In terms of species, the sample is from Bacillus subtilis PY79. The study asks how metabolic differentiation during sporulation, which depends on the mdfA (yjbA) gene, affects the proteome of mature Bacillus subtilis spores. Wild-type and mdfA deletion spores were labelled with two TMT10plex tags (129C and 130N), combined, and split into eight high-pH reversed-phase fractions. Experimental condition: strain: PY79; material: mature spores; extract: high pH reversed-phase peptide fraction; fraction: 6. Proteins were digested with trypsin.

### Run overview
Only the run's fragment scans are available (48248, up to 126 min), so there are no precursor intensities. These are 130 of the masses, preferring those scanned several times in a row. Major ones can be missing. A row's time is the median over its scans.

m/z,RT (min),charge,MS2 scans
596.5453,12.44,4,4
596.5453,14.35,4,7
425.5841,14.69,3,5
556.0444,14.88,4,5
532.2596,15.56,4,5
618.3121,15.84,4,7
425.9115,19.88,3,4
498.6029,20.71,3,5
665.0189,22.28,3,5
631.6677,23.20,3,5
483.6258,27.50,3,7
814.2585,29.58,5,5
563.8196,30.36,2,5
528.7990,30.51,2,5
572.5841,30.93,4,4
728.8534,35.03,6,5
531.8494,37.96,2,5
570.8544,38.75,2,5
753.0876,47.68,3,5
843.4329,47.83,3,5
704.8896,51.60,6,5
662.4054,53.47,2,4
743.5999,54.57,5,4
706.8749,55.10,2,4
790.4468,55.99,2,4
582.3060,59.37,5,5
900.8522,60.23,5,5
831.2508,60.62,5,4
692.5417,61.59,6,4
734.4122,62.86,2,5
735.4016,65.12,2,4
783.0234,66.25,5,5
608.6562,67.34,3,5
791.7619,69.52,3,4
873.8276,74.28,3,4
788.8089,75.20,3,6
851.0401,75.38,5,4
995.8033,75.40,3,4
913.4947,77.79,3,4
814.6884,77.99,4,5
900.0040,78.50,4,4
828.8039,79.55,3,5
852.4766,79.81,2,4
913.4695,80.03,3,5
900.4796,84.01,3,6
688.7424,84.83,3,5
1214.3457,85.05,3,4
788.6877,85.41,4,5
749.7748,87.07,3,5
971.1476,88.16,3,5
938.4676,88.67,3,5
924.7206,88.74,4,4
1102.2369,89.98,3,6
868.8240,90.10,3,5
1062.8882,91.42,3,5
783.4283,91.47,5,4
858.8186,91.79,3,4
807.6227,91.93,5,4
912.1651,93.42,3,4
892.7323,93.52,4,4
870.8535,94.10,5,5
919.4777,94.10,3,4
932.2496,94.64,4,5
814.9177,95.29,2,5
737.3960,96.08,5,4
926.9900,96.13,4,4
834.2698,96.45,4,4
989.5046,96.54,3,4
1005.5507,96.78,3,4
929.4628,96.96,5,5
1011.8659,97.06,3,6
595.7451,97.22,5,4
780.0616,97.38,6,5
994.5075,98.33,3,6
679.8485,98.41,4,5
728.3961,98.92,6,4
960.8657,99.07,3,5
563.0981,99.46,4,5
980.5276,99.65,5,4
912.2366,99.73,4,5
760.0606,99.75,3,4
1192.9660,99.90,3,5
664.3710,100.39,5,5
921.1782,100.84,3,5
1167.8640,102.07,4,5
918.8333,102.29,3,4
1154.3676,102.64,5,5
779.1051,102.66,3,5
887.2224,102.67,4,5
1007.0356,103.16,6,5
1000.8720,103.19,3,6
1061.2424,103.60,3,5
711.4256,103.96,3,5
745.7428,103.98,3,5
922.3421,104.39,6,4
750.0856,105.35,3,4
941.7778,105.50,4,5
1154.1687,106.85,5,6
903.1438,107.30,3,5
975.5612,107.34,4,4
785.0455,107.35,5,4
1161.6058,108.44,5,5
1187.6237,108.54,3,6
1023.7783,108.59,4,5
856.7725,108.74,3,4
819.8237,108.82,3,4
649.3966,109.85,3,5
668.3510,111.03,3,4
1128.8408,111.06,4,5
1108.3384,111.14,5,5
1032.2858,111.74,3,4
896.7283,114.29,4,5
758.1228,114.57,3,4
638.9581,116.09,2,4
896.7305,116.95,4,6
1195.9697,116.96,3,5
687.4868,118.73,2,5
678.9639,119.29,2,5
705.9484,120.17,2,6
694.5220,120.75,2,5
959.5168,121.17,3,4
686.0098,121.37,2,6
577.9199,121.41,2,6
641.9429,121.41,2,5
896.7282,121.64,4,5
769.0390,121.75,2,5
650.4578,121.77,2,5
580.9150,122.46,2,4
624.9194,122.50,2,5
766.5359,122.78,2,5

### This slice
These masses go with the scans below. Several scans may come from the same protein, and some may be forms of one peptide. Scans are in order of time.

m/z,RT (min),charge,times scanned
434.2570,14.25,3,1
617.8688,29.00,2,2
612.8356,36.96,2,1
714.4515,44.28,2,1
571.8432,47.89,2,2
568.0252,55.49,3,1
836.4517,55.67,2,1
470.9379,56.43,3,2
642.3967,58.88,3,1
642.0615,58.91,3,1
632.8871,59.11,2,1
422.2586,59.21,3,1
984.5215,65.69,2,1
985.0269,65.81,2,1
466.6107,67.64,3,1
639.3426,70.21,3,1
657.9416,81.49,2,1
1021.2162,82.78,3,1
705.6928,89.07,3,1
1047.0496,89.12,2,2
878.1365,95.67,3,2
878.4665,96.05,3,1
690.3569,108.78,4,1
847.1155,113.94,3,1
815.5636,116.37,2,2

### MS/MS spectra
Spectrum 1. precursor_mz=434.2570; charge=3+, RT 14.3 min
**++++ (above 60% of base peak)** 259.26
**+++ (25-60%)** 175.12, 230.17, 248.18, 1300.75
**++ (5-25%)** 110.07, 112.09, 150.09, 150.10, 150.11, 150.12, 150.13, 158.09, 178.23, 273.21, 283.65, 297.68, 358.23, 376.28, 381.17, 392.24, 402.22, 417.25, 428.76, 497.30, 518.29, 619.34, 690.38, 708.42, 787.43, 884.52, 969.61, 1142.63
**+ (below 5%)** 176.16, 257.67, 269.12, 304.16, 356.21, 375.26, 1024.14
First choice: (tmt)-QRPATTIER
Estimated probability: 0.99
Peak labels:
* 112.09 = immonium R-17
* 158.09 = y1-17
* 175.12 = y1
* 230.17 = tag ion
* 257.67 = b2^2+
* 297.68 = b3-17^2+
* 304.16 = y2
* 358.23 = b1
* 392.24 = b5^2+
* 417.25 = y3
* 497.30 = b2-17
* 518.29 = y4
* 619.34 = y5
* 690.38 = y6
* 787.43 = y7
* 884.52 = b6
* 1300.75 = prec

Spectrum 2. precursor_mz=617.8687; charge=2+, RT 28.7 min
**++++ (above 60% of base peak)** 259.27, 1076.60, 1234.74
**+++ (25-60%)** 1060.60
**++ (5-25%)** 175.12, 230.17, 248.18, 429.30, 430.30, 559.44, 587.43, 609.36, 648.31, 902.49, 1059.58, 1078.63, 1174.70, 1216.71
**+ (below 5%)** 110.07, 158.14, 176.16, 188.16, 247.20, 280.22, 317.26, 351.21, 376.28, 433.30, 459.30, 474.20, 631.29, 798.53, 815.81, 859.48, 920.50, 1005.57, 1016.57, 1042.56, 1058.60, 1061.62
First choice: unidentified

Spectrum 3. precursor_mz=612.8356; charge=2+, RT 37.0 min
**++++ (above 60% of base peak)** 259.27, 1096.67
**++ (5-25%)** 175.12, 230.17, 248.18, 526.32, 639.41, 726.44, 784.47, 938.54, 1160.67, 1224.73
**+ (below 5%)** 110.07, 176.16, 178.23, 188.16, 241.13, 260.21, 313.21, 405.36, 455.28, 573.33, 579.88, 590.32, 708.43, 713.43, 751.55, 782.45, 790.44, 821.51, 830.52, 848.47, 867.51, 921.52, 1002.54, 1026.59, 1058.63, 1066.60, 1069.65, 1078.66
First choice: (tmt)-M(ox)AAAISLM(ox)R
Estimated probability: 0.90
Peak labels:
* 175.12 = y1
* 230.17 = tag ion
* 455.28 = b3-64
* 526.32 = b4-64
* 590.32 = b4
* 639.41 = b5-64
* 713.43 = y7-64
* 726.44 = b6-64
* 784.47 = y8-64
* 790.44 = b6
* 848.47 = y8

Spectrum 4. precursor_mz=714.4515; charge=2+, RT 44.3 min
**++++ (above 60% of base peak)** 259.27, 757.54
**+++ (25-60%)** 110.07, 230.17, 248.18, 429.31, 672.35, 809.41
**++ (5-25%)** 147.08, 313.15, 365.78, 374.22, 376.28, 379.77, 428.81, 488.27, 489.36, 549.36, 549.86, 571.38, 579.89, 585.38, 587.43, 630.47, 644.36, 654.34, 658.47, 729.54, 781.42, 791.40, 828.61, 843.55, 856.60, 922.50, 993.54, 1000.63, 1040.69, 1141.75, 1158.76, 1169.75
First choice: (tmt)-K(tmt)AVVPSGAIQ
Estimated probability: 0.99
Peak labels:
* 147.08 = y1
* 230.17 = tag ion
* 313.15 = int(PSGA)
* 549.36 = b7^2+
* 587.43 = b1
* 630.47 = a2
* 654.34 = y7-17
* 658.47 = b2
* 729.54 = a3
* 757.54 = b3
* 828.61 = a4
* 856.60 = b4
* 1040.69 = b6

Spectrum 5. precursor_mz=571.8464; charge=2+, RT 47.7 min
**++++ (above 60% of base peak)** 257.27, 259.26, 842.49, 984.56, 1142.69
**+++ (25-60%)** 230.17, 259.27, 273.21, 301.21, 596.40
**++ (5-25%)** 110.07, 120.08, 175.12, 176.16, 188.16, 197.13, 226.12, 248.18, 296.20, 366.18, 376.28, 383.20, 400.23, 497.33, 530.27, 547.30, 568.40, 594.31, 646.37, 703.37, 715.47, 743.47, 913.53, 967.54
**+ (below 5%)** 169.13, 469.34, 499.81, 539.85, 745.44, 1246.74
First choice: (tmt)-APVVFPQR
Estimated probability: 0.99
Peak labels:
* 120.08 = immonium F
* 175.12 = y1
* 230.17 = tag ion
* 273.21 = a1
* 296.20 = int(PVV)
* 301.21 = b1
* 383.20 = y3-17
* 400.23 = y3
* 469.34 = a3
* 497.33 = b3
* 530.27 = y4-17
* 547.30 = y4
* 568.40 = a4
* 596.40 = b4
* 646.37 = y5
* 715.47 = a5
* 743.47 = b5
* 745.44 = y6
* 842.49 = y7
* 1142.69 = prec

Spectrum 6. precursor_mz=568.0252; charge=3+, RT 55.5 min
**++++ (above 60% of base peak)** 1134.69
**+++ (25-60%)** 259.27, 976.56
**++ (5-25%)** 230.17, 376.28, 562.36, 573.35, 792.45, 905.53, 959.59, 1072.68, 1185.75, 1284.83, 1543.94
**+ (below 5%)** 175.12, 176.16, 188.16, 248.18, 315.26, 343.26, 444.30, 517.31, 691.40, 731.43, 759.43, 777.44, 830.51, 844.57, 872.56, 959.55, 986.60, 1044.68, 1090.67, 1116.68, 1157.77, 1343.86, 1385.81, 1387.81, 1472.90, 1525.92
First choice: (tmt)-EK(tmt)GVSLIVVGSR
Estimated probability: 0.90
Peak labels:
* 175.12 = y1
* 230.17 = tag ion
* 517.31 = y5
* 562.36 = prec-17^3+
* 830.51 = y8
* 844.57 = a4
* 872.56 = b4
* 959.59 = b5
* 986.60 = y10
* 1044.68 = a6
* 1072.68 = b6
* 1284.83 = b8
* 1343.86 = y11

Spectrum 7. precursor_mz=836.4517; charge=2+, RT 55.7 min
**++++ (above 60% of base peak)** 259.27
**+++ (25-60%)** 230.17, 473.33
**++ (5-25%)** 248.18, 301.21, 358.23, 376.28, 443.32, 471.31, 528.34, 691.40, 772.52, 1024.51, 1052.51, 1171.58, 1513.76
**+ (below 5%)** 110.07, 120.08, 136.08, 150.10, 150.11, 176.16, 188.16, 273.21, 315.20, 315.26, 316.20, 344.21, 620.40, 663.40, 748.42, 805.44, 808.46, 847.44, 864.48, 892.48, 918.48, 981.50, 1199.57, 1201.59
First choice: (tmt)-AGIGYGGSC(cam)FPK(tmt)
Estimated probability: 0.99
Peak labels:
* 120.08 = immonium F
* 136.08 = immonium Y
* 230.17 = tag ion
* 273.21 = a1
* 301.21 = b1
* 358.23 = b2
* 376.28 = y1
* 443.32 = a3
* 471.31 = b3
* 473.33 = y2
* 528.34 = b4
* 620.40 = y3
* 663.40 = a5
* 691.40 = b5
* 748.42 = b6
* 805.44 = b7
* 864.48 = a8
* 892.48 = b8
* 981.50 = y7
* 1024.51 = a9
* 1052.51 = b9
* 1171.58 = a10
* 1199.57 = b10
* 1201.59 = y9

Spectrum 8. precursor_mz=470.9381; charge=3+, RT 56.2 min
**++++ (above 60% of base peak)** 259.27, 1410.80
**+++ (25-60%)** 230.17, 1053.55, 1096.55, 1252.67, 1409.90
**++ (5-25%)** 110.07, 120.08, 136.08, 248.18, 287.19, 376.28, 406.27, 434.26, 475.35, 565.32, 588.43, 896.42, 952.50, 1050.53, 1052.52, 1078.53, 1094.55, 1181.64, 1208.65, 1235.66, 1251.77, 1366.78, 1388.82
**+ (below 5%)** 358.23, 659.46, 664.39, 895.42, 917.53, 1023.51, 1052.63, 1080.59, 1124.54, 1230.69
First choice: (tmt)-TYAIGGNEK(tmt)
Estimated probability: 0.80
Peak labels:
* 136.08 = immonium Y
* 230.17 = tag ion
* 376.28 = y1
* 565.32 = b3
* 917.53 = y7
* 1080.59 = y8
* 1410.80 = prec

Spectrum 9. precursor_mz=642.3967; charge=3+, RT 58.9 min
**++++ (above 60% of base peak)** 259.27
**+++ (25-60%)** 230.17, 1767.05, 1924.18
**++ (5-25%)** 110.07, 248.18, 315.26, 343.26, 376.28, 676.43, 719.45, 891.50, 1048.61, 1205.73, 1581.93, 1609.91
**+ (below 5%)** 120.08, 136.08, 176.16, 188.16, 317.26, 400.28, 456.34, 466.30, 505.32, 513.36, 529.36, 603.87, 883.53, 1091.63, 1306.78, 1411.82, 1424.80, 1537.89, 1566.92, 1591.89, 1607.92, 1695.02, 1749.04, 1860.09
First choice: (tmt)-LGLYK(tmt)GDTIEK(tmt) via the M+1 peak
Estimated probability: 0.99
Peak labels:
* 136.08 = immonium Y
* 230.17 = tag ion
* 315.26 = a1
* 343.26 = b1
* 376.28 = y1
* 400.28 = b2
* 505.32 = y2
* 513.36 = b3
* 676.43 = b4
* 719.45 = y4
* 891.50 = y6
* 1205.73 = b7
* 1306.78 = b8
* 1411.82 = y8
* 1581.93 = y10
* 1924.18 = prec

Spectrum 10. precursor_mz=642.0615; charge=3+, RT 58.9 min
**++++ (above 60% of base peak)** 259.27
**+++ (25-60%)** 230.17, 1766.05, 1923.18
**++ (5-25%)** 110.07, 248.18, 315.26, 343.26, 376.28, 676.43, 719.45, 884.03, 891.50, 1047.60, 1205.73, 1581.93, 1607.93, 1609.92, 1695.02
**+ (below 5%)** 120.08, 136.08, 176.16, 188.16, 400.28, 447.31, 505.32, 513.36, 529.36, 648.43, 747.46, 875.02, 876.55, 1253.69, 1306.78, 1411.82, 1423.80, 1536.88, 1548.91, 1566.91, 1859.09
First choice: (tmt)-LGLYK(tmt)GDTIEK(tmt)
Estimated probability: 0.99
Peak labels:
* 136.08 = immonium Y
* 230.17 = tag ion
* 315.26 = a1
* 343.26 = b1
* 376.28 = y1
* 400.28 = b2
* 505.32 = y2
* 513.36 = b3
* 648.43 = a4
* 676.43 = b4
* 719.45 = y4
* 891.50 = y6
* 1205.73 = b7
* 1306.78 = b8
* 1411.82 = y8
* 1548.91 = b10
* 1581.93 = y10

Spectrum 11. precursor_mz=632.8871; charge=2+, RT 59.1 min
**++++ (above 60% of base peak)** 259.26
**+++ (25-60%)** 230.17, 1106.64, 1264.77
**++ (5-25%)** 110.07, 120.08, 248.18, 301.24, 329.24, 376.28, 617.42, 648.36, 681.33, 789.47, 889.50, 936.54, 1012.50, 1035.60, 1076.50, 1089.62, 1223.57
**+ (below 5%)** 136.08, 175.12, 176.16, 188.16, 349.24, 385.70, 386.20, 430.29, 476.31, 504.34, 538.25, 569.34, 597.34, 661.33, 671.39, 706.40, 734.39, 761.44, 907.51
First choice: (tmt)-VFGDLQK(tmt)
Estimated probability: 0.99
Peak labels:
* 120.08 = immonium F
* 230.17 = tag ion
* 301.24 = a1
* 329.24 = b1
* 376.28 = y1
* 476.31 = b2
* 504.34 = y2
* 617.42 = y3
* 648.36 = b4
* 761.44 = b5
* 789.47 = y5
* 889.50 = b6
* 936.54 = y6
* 1264.77 = prec

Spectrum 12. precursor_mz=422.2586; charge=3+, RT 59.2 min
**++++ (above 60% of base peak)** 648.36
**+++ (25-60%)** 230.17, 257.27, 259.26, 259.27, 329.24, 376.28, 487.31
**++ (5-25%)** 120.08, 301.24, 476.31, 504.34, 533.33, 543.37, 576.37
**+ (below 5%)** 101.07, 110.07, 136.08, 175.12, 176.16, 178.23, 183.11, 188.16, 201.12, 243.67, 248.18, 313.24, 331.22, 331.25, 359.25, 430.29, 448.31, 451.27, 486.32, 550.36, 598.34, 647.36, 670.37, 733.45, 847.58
The same neutral mass as scan 11, in a different charge state and at about the same time. The peaks in common include scan 11's b1, b2, b4, y1 and y2.
First choice: (tmt)-VFGDLQK(tmt)
Estimated probability: 0.99
Peak labels:
* 101.07 = immonium Q
* 120.08 = immonium F
* 230.17 = tag ion
* 301.24 = a1
* 329.24 = b1
* 359.25 = y1-17
* 376.28 = y1
* 448.31 = a2
* 476.31 = b2
* 486.32 = y2-18
* 487.31 = y2-17
* 504.34 = y2
* 533.33 = b3
* 648.36 = b4

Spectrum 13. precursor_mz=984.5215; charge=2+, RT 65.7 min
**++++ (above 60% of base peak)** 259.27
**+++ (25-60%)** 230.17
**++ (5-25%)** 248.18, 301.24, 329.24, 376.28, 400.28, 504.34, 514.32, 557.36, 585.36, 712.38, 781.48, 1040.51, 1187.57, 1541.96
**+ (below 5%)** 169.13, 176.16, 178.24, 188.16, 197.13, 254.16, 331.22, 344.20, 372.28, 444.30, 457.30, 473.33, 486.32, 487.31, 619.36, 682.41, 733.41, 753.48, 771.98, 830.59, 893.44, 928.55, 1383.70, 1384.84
First choice: (tmt)-VAGGAPVFFC(cam)NDQK(tmt)
Estimated probability: 0.99
Peak labels:
* 230.17 = tag ion
* 301.24 = a1
* 329.24 = b1
* 344.20 = int(PVF)
* 372.28 = a2
* 376.28 = y1
* 400.28 = b2
* 457.30 = b3
* 486.32 = y2-18
* 487.31 = y2-17
* 504.34 = y2
* 514.32 = b4
* 557.36 = a5
* 585.36 = b5
* 619.36 = y3
* 682.41 = b6
* 733.41 = y4
* 753.48 = a7
* 781.48 = b7
* 893.44 = y5
* 928.55 = b8
* 1040.51 = y6
* 1187.57 = y7
* 1383.70 = y9

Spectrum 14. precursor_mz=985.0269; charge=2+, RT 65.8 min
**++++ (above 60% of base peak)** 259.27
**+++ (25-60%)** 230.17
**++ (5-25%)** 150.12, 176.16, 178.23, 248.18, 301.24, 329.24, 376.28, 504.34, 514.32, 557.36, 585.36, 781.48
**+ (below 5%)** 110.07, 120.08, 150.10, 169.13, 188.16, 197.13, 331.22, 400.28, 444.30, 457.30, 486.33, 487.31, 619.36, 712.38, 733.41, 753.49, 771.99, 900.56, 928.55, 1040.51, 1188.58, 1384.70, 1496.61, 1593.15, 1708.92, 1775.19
First choice: (tmt)-VAGGAPVFFC(cam)NDQK(tmt) via the M+1 peak
Estimated probability: 0.99
Peak labels:
* 120.08 = immonium F
* 230.17 = tag ion
* 301.24 = a1
* 329.24 = b1
* 376.28 = y1
* 400.28 = b2
* 457.30 = b3
* 486.33 = y2-18
* 487.31 = y2-17
* 504.34 = y2
* 514.32 = b4
* 557.36 = a5
* 585.36 = b5
* 619.36 = y3
* 733.41 = y4
* 753.49 = a7
* 781.48 = b7
* 900.56 = a8
* 928.55 = b8
* 1040.51 = y6

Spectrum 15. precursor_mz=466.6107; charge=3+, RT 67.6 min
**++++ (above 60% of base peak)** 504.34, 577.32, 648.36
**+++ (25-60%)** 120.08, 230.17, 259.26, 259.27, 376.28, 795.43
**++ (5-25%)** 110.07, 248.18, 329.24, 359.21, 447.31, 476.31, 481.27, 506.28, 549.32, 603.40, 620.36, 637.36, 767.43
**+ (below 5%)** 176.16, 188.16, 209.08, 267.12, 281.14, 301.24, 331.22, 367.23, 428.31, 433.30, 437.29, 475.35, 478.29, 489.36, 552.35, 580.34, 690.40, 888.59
First choice: (tmt)-EFAAFVGAK(tmt)
Estimated probability: 0.99
Peak labels:
* 120.08 = immonium F
* 230.17 = tag ion
* 331.22 = a1
* 359.21 = b1
* 367.23 = y5-17^2+
* 376.28 = y1
* 447.31 = y2
* 478.29 = a2
* 504.34 = y3
* 506.28 = b2
* 549.32 = a3
* 577.32 = b3
* 603.40 = y4
* 620.36 = a4
* 648.36 = b4
* 767.43 = a5
* 795.43 = b5

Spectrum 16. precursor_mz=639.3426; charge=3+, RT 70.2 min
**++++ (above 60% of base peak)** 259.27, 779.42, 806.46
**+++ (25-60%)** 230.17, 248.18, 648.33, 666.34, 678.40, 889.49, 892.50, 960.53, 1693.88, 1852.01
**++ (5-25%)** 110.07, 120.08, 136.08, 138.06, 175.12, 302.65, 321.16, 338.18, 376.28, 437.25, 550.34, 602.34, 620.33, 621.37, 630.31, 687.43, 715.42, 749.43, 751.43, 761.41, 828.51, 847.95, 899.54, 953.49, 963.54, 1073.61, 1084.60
First choice: (tmt)-TM(ox)TSLLAM(ox)GAGALVYR
Estimated probability: 0.99
Peak labels:
* 136.08 = immonium Y
* 175.12 = y1
* 230.17 = tag ion
* 321.16 = y2-17
* 338.18 = y2
* 437.25 = y3
* 550.34 = y4
* 602.34 = b4-64
* 621.37 = y5
* 648.33 = b4-18
* 666.34 = b4
* 678.40 = y6
* 715.42 = b5-64
* 749.43 = y7
* 751.43 = a5
* 761.41 = b5-18
* 779.42 = b5
* 806.46 = y8
* 828.51 = b6-64
* 889.49 = y9-64
* 892.50 = b6
* 899.54 = b7-64
* 953.49 = y9
* 960.53 = y10-64
* 963.54 = b7
* 1073.61 = y11-64

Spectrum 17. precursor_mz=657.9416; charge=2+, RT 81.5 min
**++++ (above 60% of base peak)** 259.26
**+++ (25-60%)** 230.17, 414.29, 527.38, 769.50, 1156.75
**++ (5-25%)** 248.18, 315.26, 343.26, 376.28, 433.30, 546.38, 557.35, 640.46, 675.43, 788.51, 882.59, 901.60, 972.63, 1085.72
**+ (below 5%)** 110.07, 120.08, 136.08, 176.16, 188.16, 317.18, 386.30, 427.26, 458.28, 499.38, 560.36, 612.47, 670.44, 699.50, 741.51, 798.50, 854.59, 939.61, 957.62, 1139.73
First choice: (tmt)-LALIELGK(tmt)
Estimated probability: 0.99
Peak labels:
* 230.17 = tag ion
* 315.26 = a1
* 343.26 = b1
* 376.28 = y1
* 386.30 = a2
* 414.29 = b2
* 427.26 = int(ALIE)
* 433.30 = y2
* 499.38 = a3
* 527.38 = b3
* 546.38 = y3
* 612.47 = a4
* 640.46 = b4
* 675.43 = y4
* 741.51 = a5
* 769.50 = b5
* 788.51 = y5
* 854.59 = a6
* 882.59 = b6
* 901.60 = y6
* 939.61 = b7
* 972.63 = y7

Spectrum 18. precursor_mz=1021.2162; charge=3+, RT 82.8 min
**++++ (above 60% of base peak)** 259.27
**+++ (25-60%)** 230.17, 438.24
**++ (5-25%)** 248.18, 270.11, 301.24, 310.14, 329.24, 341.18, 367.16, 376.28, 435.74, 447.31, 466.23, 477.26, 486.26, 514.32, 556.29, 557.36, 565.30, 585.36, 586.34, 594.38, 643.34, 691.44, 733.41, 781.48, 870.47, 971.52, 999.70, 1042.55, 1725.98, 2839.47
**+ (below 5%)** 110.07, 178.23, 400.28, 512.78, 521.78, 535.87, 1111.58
Relative to scan 13, the neutral mass is about 1093.60 Da heavier. Shared peaks include that scan's b1, b2, b4, b5, b7 and y1.
First choice: (tmt)-VAGGAPVFFC(cam)NDQK(tmt)EM(ox)ELFAK(tmt)
Estimated probability: 0.90
Peak labels:
* 230.17 = tag ion
* 301.24 = a1
* 329.24 = b1
* 376.28 = y1
* 400.28 = b2
* 447.31 = y2
* 514.32 = b4
* 557.36 = a5
* 585.36 = b5
* 594.38 = y3
* 781.48 = b7

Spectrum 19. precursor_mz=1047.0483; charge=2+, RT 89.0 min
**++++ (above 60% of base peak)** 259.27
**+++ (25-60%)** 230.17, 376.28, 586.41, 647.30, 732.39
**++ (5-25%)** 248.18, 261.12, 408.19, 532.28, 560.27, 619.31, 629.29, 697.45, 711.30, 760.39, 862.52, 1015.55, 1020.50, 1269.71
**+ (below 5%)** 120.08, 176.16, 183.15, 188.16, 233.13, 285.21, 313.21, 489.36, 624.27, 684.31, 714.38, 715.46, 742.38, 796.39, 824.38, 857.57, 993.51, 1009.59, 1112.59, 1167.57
First choice: (tmt)-M(ox)SC(cam)SIPYFFEPIK(tmt)
Estimated probability: 0.99
Peak labels:
* 120.08 = immonium F
* 230.17 = tag ion
* 376.28 = y1
* 408.19 = int(PYF)
* 489.36 = y2
* 560.27 = b3-64
* 586.41 = y3
* 624.27 = b3
* 647.30 = b4-64
* 684.31 = int(PYFFE)
* 697.45 = y4-18
* 711.30 = b4
* 715.46 = y4
* 760.39 = b5-64
* 796.39 = a5
* 824.38 = b5
* 862.52 = y5
* 1009.59 = y6
* 1020.50 = b7-64
* 1167.57 = b8-64
* 1269.71 = y8

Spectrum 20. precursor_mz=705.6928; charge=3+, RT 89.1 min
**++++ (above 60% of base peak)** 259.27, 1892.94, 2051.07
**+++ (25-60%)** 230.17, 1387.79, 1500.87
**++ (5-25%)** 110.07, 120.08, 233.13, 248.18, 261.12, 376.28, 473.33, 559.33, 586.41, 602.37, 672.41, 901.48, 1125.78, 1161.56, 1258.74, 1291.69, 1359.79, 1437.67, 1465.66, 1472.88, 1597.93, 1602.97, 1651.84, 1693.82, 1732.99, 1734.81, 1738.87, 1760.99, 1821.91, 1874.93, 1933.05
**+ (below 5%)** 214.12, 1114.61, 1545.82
First choice: (tmt)-M(ox)SC(cam)SIPYFFEPIK(tmt) with a sodium ion in place of a proton (+21.982 Da); the site is not settled
Estimated probability: 0.25
Peak labels:
* 120.08 = immonium F
* 230.17 = tag ion
* 376.28 = y1
* 586.41 = y3
* 1291.69 = y8
* 1465.66 = b10-64
* 1651.84 = y11
* 1738.87 = y12

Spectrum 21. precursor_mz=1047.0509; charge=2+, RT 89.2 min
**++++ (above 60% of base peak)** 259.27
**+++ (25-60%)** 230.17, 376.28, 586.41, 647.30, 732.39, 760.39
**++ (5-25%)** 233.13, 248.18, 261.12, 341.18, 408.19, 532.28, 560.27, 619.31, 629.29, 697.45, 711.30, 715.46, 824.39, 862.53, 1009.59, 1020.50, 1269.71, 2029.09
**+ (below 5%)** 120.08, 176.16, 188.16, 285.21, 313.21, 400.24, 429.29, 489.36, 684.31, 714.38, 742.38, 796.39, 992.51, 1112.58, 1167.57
The same precursor as scan 19 and at about the same time. Recurring here: scan 19's b5, y1, y2, y3, y4, y5, y6 and y8.
First choice: (tmt)-M(ox)SC(cam)SIPYFFEPIK(tmt)
Estimated probability: 0.99
Peak labels:
* 120.08 = immonium F
* 230.17 = tag ion
* 376.28 = y1
* 400.24 = b2-64
* 408.19 = int(PYF)
* 489.36 = y2
* 560.27 = b3-64
* 586.41 = y3
* 647.30 = b4-64
* 684.31 = int(PYFFE)
* 697.45 = y4-18
* 711.30 = b4
* 715.46 = y4
* 760.39 = b5-64
* 796.39 = a5
* 824.39 = b5
* 862.53 = y5
* 1009.59 = y6
* 1020.50 = b7-64
* 1167.57 = b8-64
* 1269.71 = y8

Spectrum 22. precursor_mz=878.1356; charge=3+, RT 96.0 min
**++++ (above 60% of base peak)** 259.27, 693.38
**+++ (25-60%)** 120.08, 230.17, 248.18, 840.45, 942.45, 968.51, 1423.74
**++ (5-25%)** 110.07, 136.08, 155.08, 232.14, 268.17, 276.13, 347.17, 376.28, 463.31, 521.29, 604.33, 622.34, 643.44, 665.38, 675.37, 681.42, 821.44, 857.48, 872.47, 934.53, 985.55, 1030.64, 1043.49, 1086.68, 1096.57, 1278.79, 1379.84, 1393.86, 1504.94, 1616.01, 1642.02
First choice: (tmt)-YQTAFQQIPGLITPFVHDDGR
Estimated probability: 0.90
Peak labels:
* 110.07 = immonium H
* 120.08 = immonium F
* 136.08 = immonium Y
* 155.08 = int(PG)
* 230.17 = tag ion
* 232.14 = y2
* 268.17 = int(IPG)
* 276.13 = int(FQ)
* 347.17 = y3
* 521.29 = b2
* 604.33 = b3-18
* 622.34 = b3
* 665.38 = a4
* 675.37 = b4-18
* 693.38 = b4
* 840.45 = b5
* 942.45 = y8
* 968.51 = b6
* 1043.49 = y9
* 1096.57 = b7
* 1423.74 = y13

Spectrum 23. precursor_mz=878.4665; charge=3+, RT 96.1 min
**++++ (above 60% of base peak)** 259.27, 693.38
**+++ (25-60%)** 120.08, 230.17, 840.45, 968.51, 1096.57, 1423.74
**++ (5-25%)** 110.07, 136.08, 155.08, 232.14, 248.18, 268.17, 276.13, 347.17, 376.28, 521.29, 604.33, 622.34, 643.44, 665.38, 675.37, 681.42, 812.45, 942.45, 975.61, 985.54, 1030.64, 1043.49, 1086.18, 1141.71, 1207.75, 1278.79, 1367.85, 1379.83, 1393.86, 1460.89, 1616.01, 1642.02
First choice: (tmt)-YQTAFQQIPGLITPFVHDDGR via the M+1 peak
Estimated probability: 0.99
Peak labels:
* 110.07 = immonium H
* 120.08 = immonium F
* 136.08 = immonium Y
* 155.08 = int(PG)
* 230.17 = tag ion
* 232.14 = y2
* 268.17 = int(IPG)
* 276.13 = int(FQ)
* 347.17 = y3
* 521.29 = b2
* 604.33 = b3-18
* 622.34 = b3
* 665.38 = a4
* 675.37 = b4-18
* 693.38 = b4
* 812.45 = a5
* 840.45 = b5
* 942.45 = y8
* 968.51 = b6
* 1043.49 = y9
* 1096.57 = b7
* 1423.74 = y13

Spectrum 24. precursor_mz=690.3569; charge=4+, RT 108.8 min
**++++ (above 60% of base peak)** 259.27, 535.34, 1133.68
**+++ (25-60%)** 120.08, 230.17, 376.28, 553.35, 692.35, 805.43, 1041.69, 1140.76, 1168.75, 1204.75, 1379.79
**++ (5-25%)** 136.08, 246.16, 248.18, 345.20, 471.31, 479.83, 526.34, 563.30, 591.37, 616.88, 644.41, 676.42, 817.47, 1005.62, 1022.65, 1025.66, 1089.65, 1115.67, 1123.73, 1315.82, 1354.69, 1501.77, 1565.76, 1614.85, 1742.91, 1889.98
First choice: (tmt)-N(deam)AFELFGALFETM(ox)K(tmt)DAHDAR
Estimated probability: 0.65
Peak labels:
* 120.08 = immonium F
* 230.17 = tag ion
* 246.16 = y2
* 345.20 = b1
* 563.30 = b3
* 692.35 = b4
* 805.43 = b5
* 1354.69 = y10-64
* 1501.77 = y11-64
* 1565.76 = y11
* 1614.85 = y12-64
* 1742.91 = y14-64
* 1889.98 = y15-64

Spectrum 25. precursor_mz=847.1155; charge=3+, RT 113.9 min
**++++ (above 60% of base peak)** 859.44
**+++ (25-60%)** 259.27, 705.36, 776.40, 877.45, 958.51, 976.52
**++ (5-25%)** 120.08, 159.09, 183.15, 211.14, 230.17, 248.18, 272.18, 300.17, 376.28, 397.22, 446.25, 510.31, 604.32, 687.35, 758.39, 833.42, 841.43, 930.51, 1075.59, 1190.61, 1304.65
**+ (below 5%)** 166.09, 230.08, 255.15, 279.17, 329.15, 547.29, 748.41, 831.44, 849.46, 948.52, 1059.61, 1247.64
First choice: (tmt)-TDTGTATVVDGGVLSNFPIWLF
Estimated probability: 0.99
Peak labels:
* 120.08 = immonium F
* 159.09 = immonium W
* 166.09 = y1
* 183.15 = int(PI-28)
* 211.14 = int(PI)
* 230.08 = int(DGG)
* 230.17 = tag ion
* 272.18 = int(IW-28)
* 279.17 = y2
* 300.17 = int(IW)
* 329.15 = int(VDGG)
* 397.22 = int(PIW)
* 446.25 = b2
* 510.31 = int(PIWL)
* 547.29 = b3
* 604.32 = b4
* 687.35 = b5-18
* 705.36 = b5
* 748.41 = a6
* 758.39 = b6-18
* 776.40 = b6
* 849.46 = a7
* 859.44 = b7-18
* 877.45 = b7
* 948.52 = a8
* 958.51 = b8-18
* 976.52 = b8
* 1075.59 = b9
* 1190.61 = b10
* 1247.64 = b11
* 1304.65 = b12

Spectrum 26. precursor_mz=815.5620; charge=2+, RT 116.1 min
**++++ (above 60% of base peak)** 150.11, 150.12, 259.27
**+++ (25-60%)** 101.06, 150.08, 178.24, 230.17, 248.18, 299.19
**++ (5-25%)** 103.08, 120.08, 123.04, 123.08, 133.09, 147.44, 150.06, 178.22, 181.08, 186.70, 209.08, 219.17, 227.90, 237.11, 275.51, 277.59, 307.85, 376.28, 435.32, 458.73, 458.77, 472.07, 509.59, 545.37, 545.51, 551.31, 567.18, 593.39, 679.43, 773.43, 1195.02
First choice: unknown

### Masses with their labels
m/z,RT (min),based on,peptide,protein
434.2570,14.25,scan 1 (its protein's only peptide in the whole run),(tmt)-QRPATTIER,gerPC (rests on one peptide)
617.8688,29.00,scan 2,no label,-
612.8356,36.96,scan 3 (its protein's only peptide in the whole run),(tmt)-M(ox)AAAISLM(ox)R,skfG (rests on one peptide)
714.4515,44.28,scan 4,(tmt)-K(tmt)AVVPSGAIQ,ywqF
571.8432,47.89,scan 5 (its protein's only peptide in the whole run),(tmt)-APVVFPQR,kamA (rests on one peptide)
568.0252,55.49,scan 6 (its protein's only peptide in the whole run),(tmt)-EK(tmt)GVSLIVVGSR,yxiE (rests on one peptide)
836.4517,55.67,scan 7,(tmt)-AGIGYGGSC(cam)FPK(tmt),ywqF (or a close relative)
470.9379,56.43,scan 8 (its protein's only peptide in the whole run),(tmt)-TYAIGGNEK(tmt) (uncertain),"rbsC, if the peptide is right (rests on one peptide)"
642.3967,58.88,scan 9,(tmt)-LGLYK(tmt)GDTIEK(tmt) via the M+1 peak,yqhO
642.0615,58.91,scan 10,(tmt)-LGLYK(tmt)GDTIEK(tmt),yqhO
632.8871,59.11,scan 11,(tmt)-VFGDLQK(tmt),yqhO
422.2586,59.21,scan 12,(tmt)-VFGDLQK(tmt),yqhO
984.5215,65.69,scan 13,(tmt)-VAGGAPVFFC(cam)NDQK(tmt),ypzH
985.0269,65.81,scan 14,(tmt)-VAGGAPVFFC(cam)NDQK(tmt) via the M+1 peak,ypzH
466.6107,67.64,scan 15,(tmt)-EFAAFVGAK(tmt),spsC
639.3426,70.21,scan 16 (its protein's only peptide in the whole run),(tmt)-TM(ox)TSLLAM(ox)GAGALVYR,yrzQ (rests on one peptide)
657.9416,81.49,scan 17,(tmt)-LALIELGK(tmt),yqhO
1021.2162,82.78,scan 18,(tmt)-VAGGAPVFFC(cam)NDQK(tmt)EM(ox)ELFAK(tmt),ypzH
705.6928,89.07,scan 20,(tmt)-M(ox)SC(cam)SIPYFFEPIK(tmt) with a sodium ion in place of a proton (+21.982 Da); the site is not settled (only a guess),"yqhO, if the peptide is right"
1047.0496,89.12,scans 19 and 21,(tmt)-M(ox)SC(cam)SIPYFFEPIK(tmt),yqhO
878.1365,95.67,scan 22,(tmt)-YQTAFQQIPGLITPFVHDDGR,spsC
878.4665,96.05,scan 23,(tmt)-YQTAFQQIPGLITPFVHDDGR via the M+1 peak,spsC
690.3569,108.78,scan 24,(tmt)-N(deam)AFELFGALFETM(ox)K(tmt)DAHDAR (uncertain),"yqhO, if the peptide is right"
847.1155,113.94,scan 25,(tmt)-TDTGTATVVDGGVLSNFPIWLF,yqhO
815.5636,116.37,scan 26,no label,-

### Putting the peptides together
- Scans 4 and 7: 2 peptides of UDP-glucose 6-dehydrogenase YwqF (ywqF, P96718). These scans cover residues 252-263 and 431-440 of its 440 residues. 1 of the peptides could also come from a close relative.
- Scans 9, 10, 11, 12, 17, 19, 21 and 25: 5 peptides of Uncharacterized protein YqhO (yqhO, P54513). These scans cover residues 90-100, 113-119, 159-171, 174-195 and 272-279 of its 291 residues. Scans 20 and 24 may belong here too.
- Scans 13, 14 and 18: 2 peptides of Uncharacterized protein YpzH (ypzH, C0H445). These scans cover residues 20-40 of its 64 residues.
- Scans 15, 22 and 23: 2 peptides of Spore coat polysaccharide biosynthesis protein SpsC (spsC, P39623). These scans cover residues 45-53 and 272-292 of its 389 residues.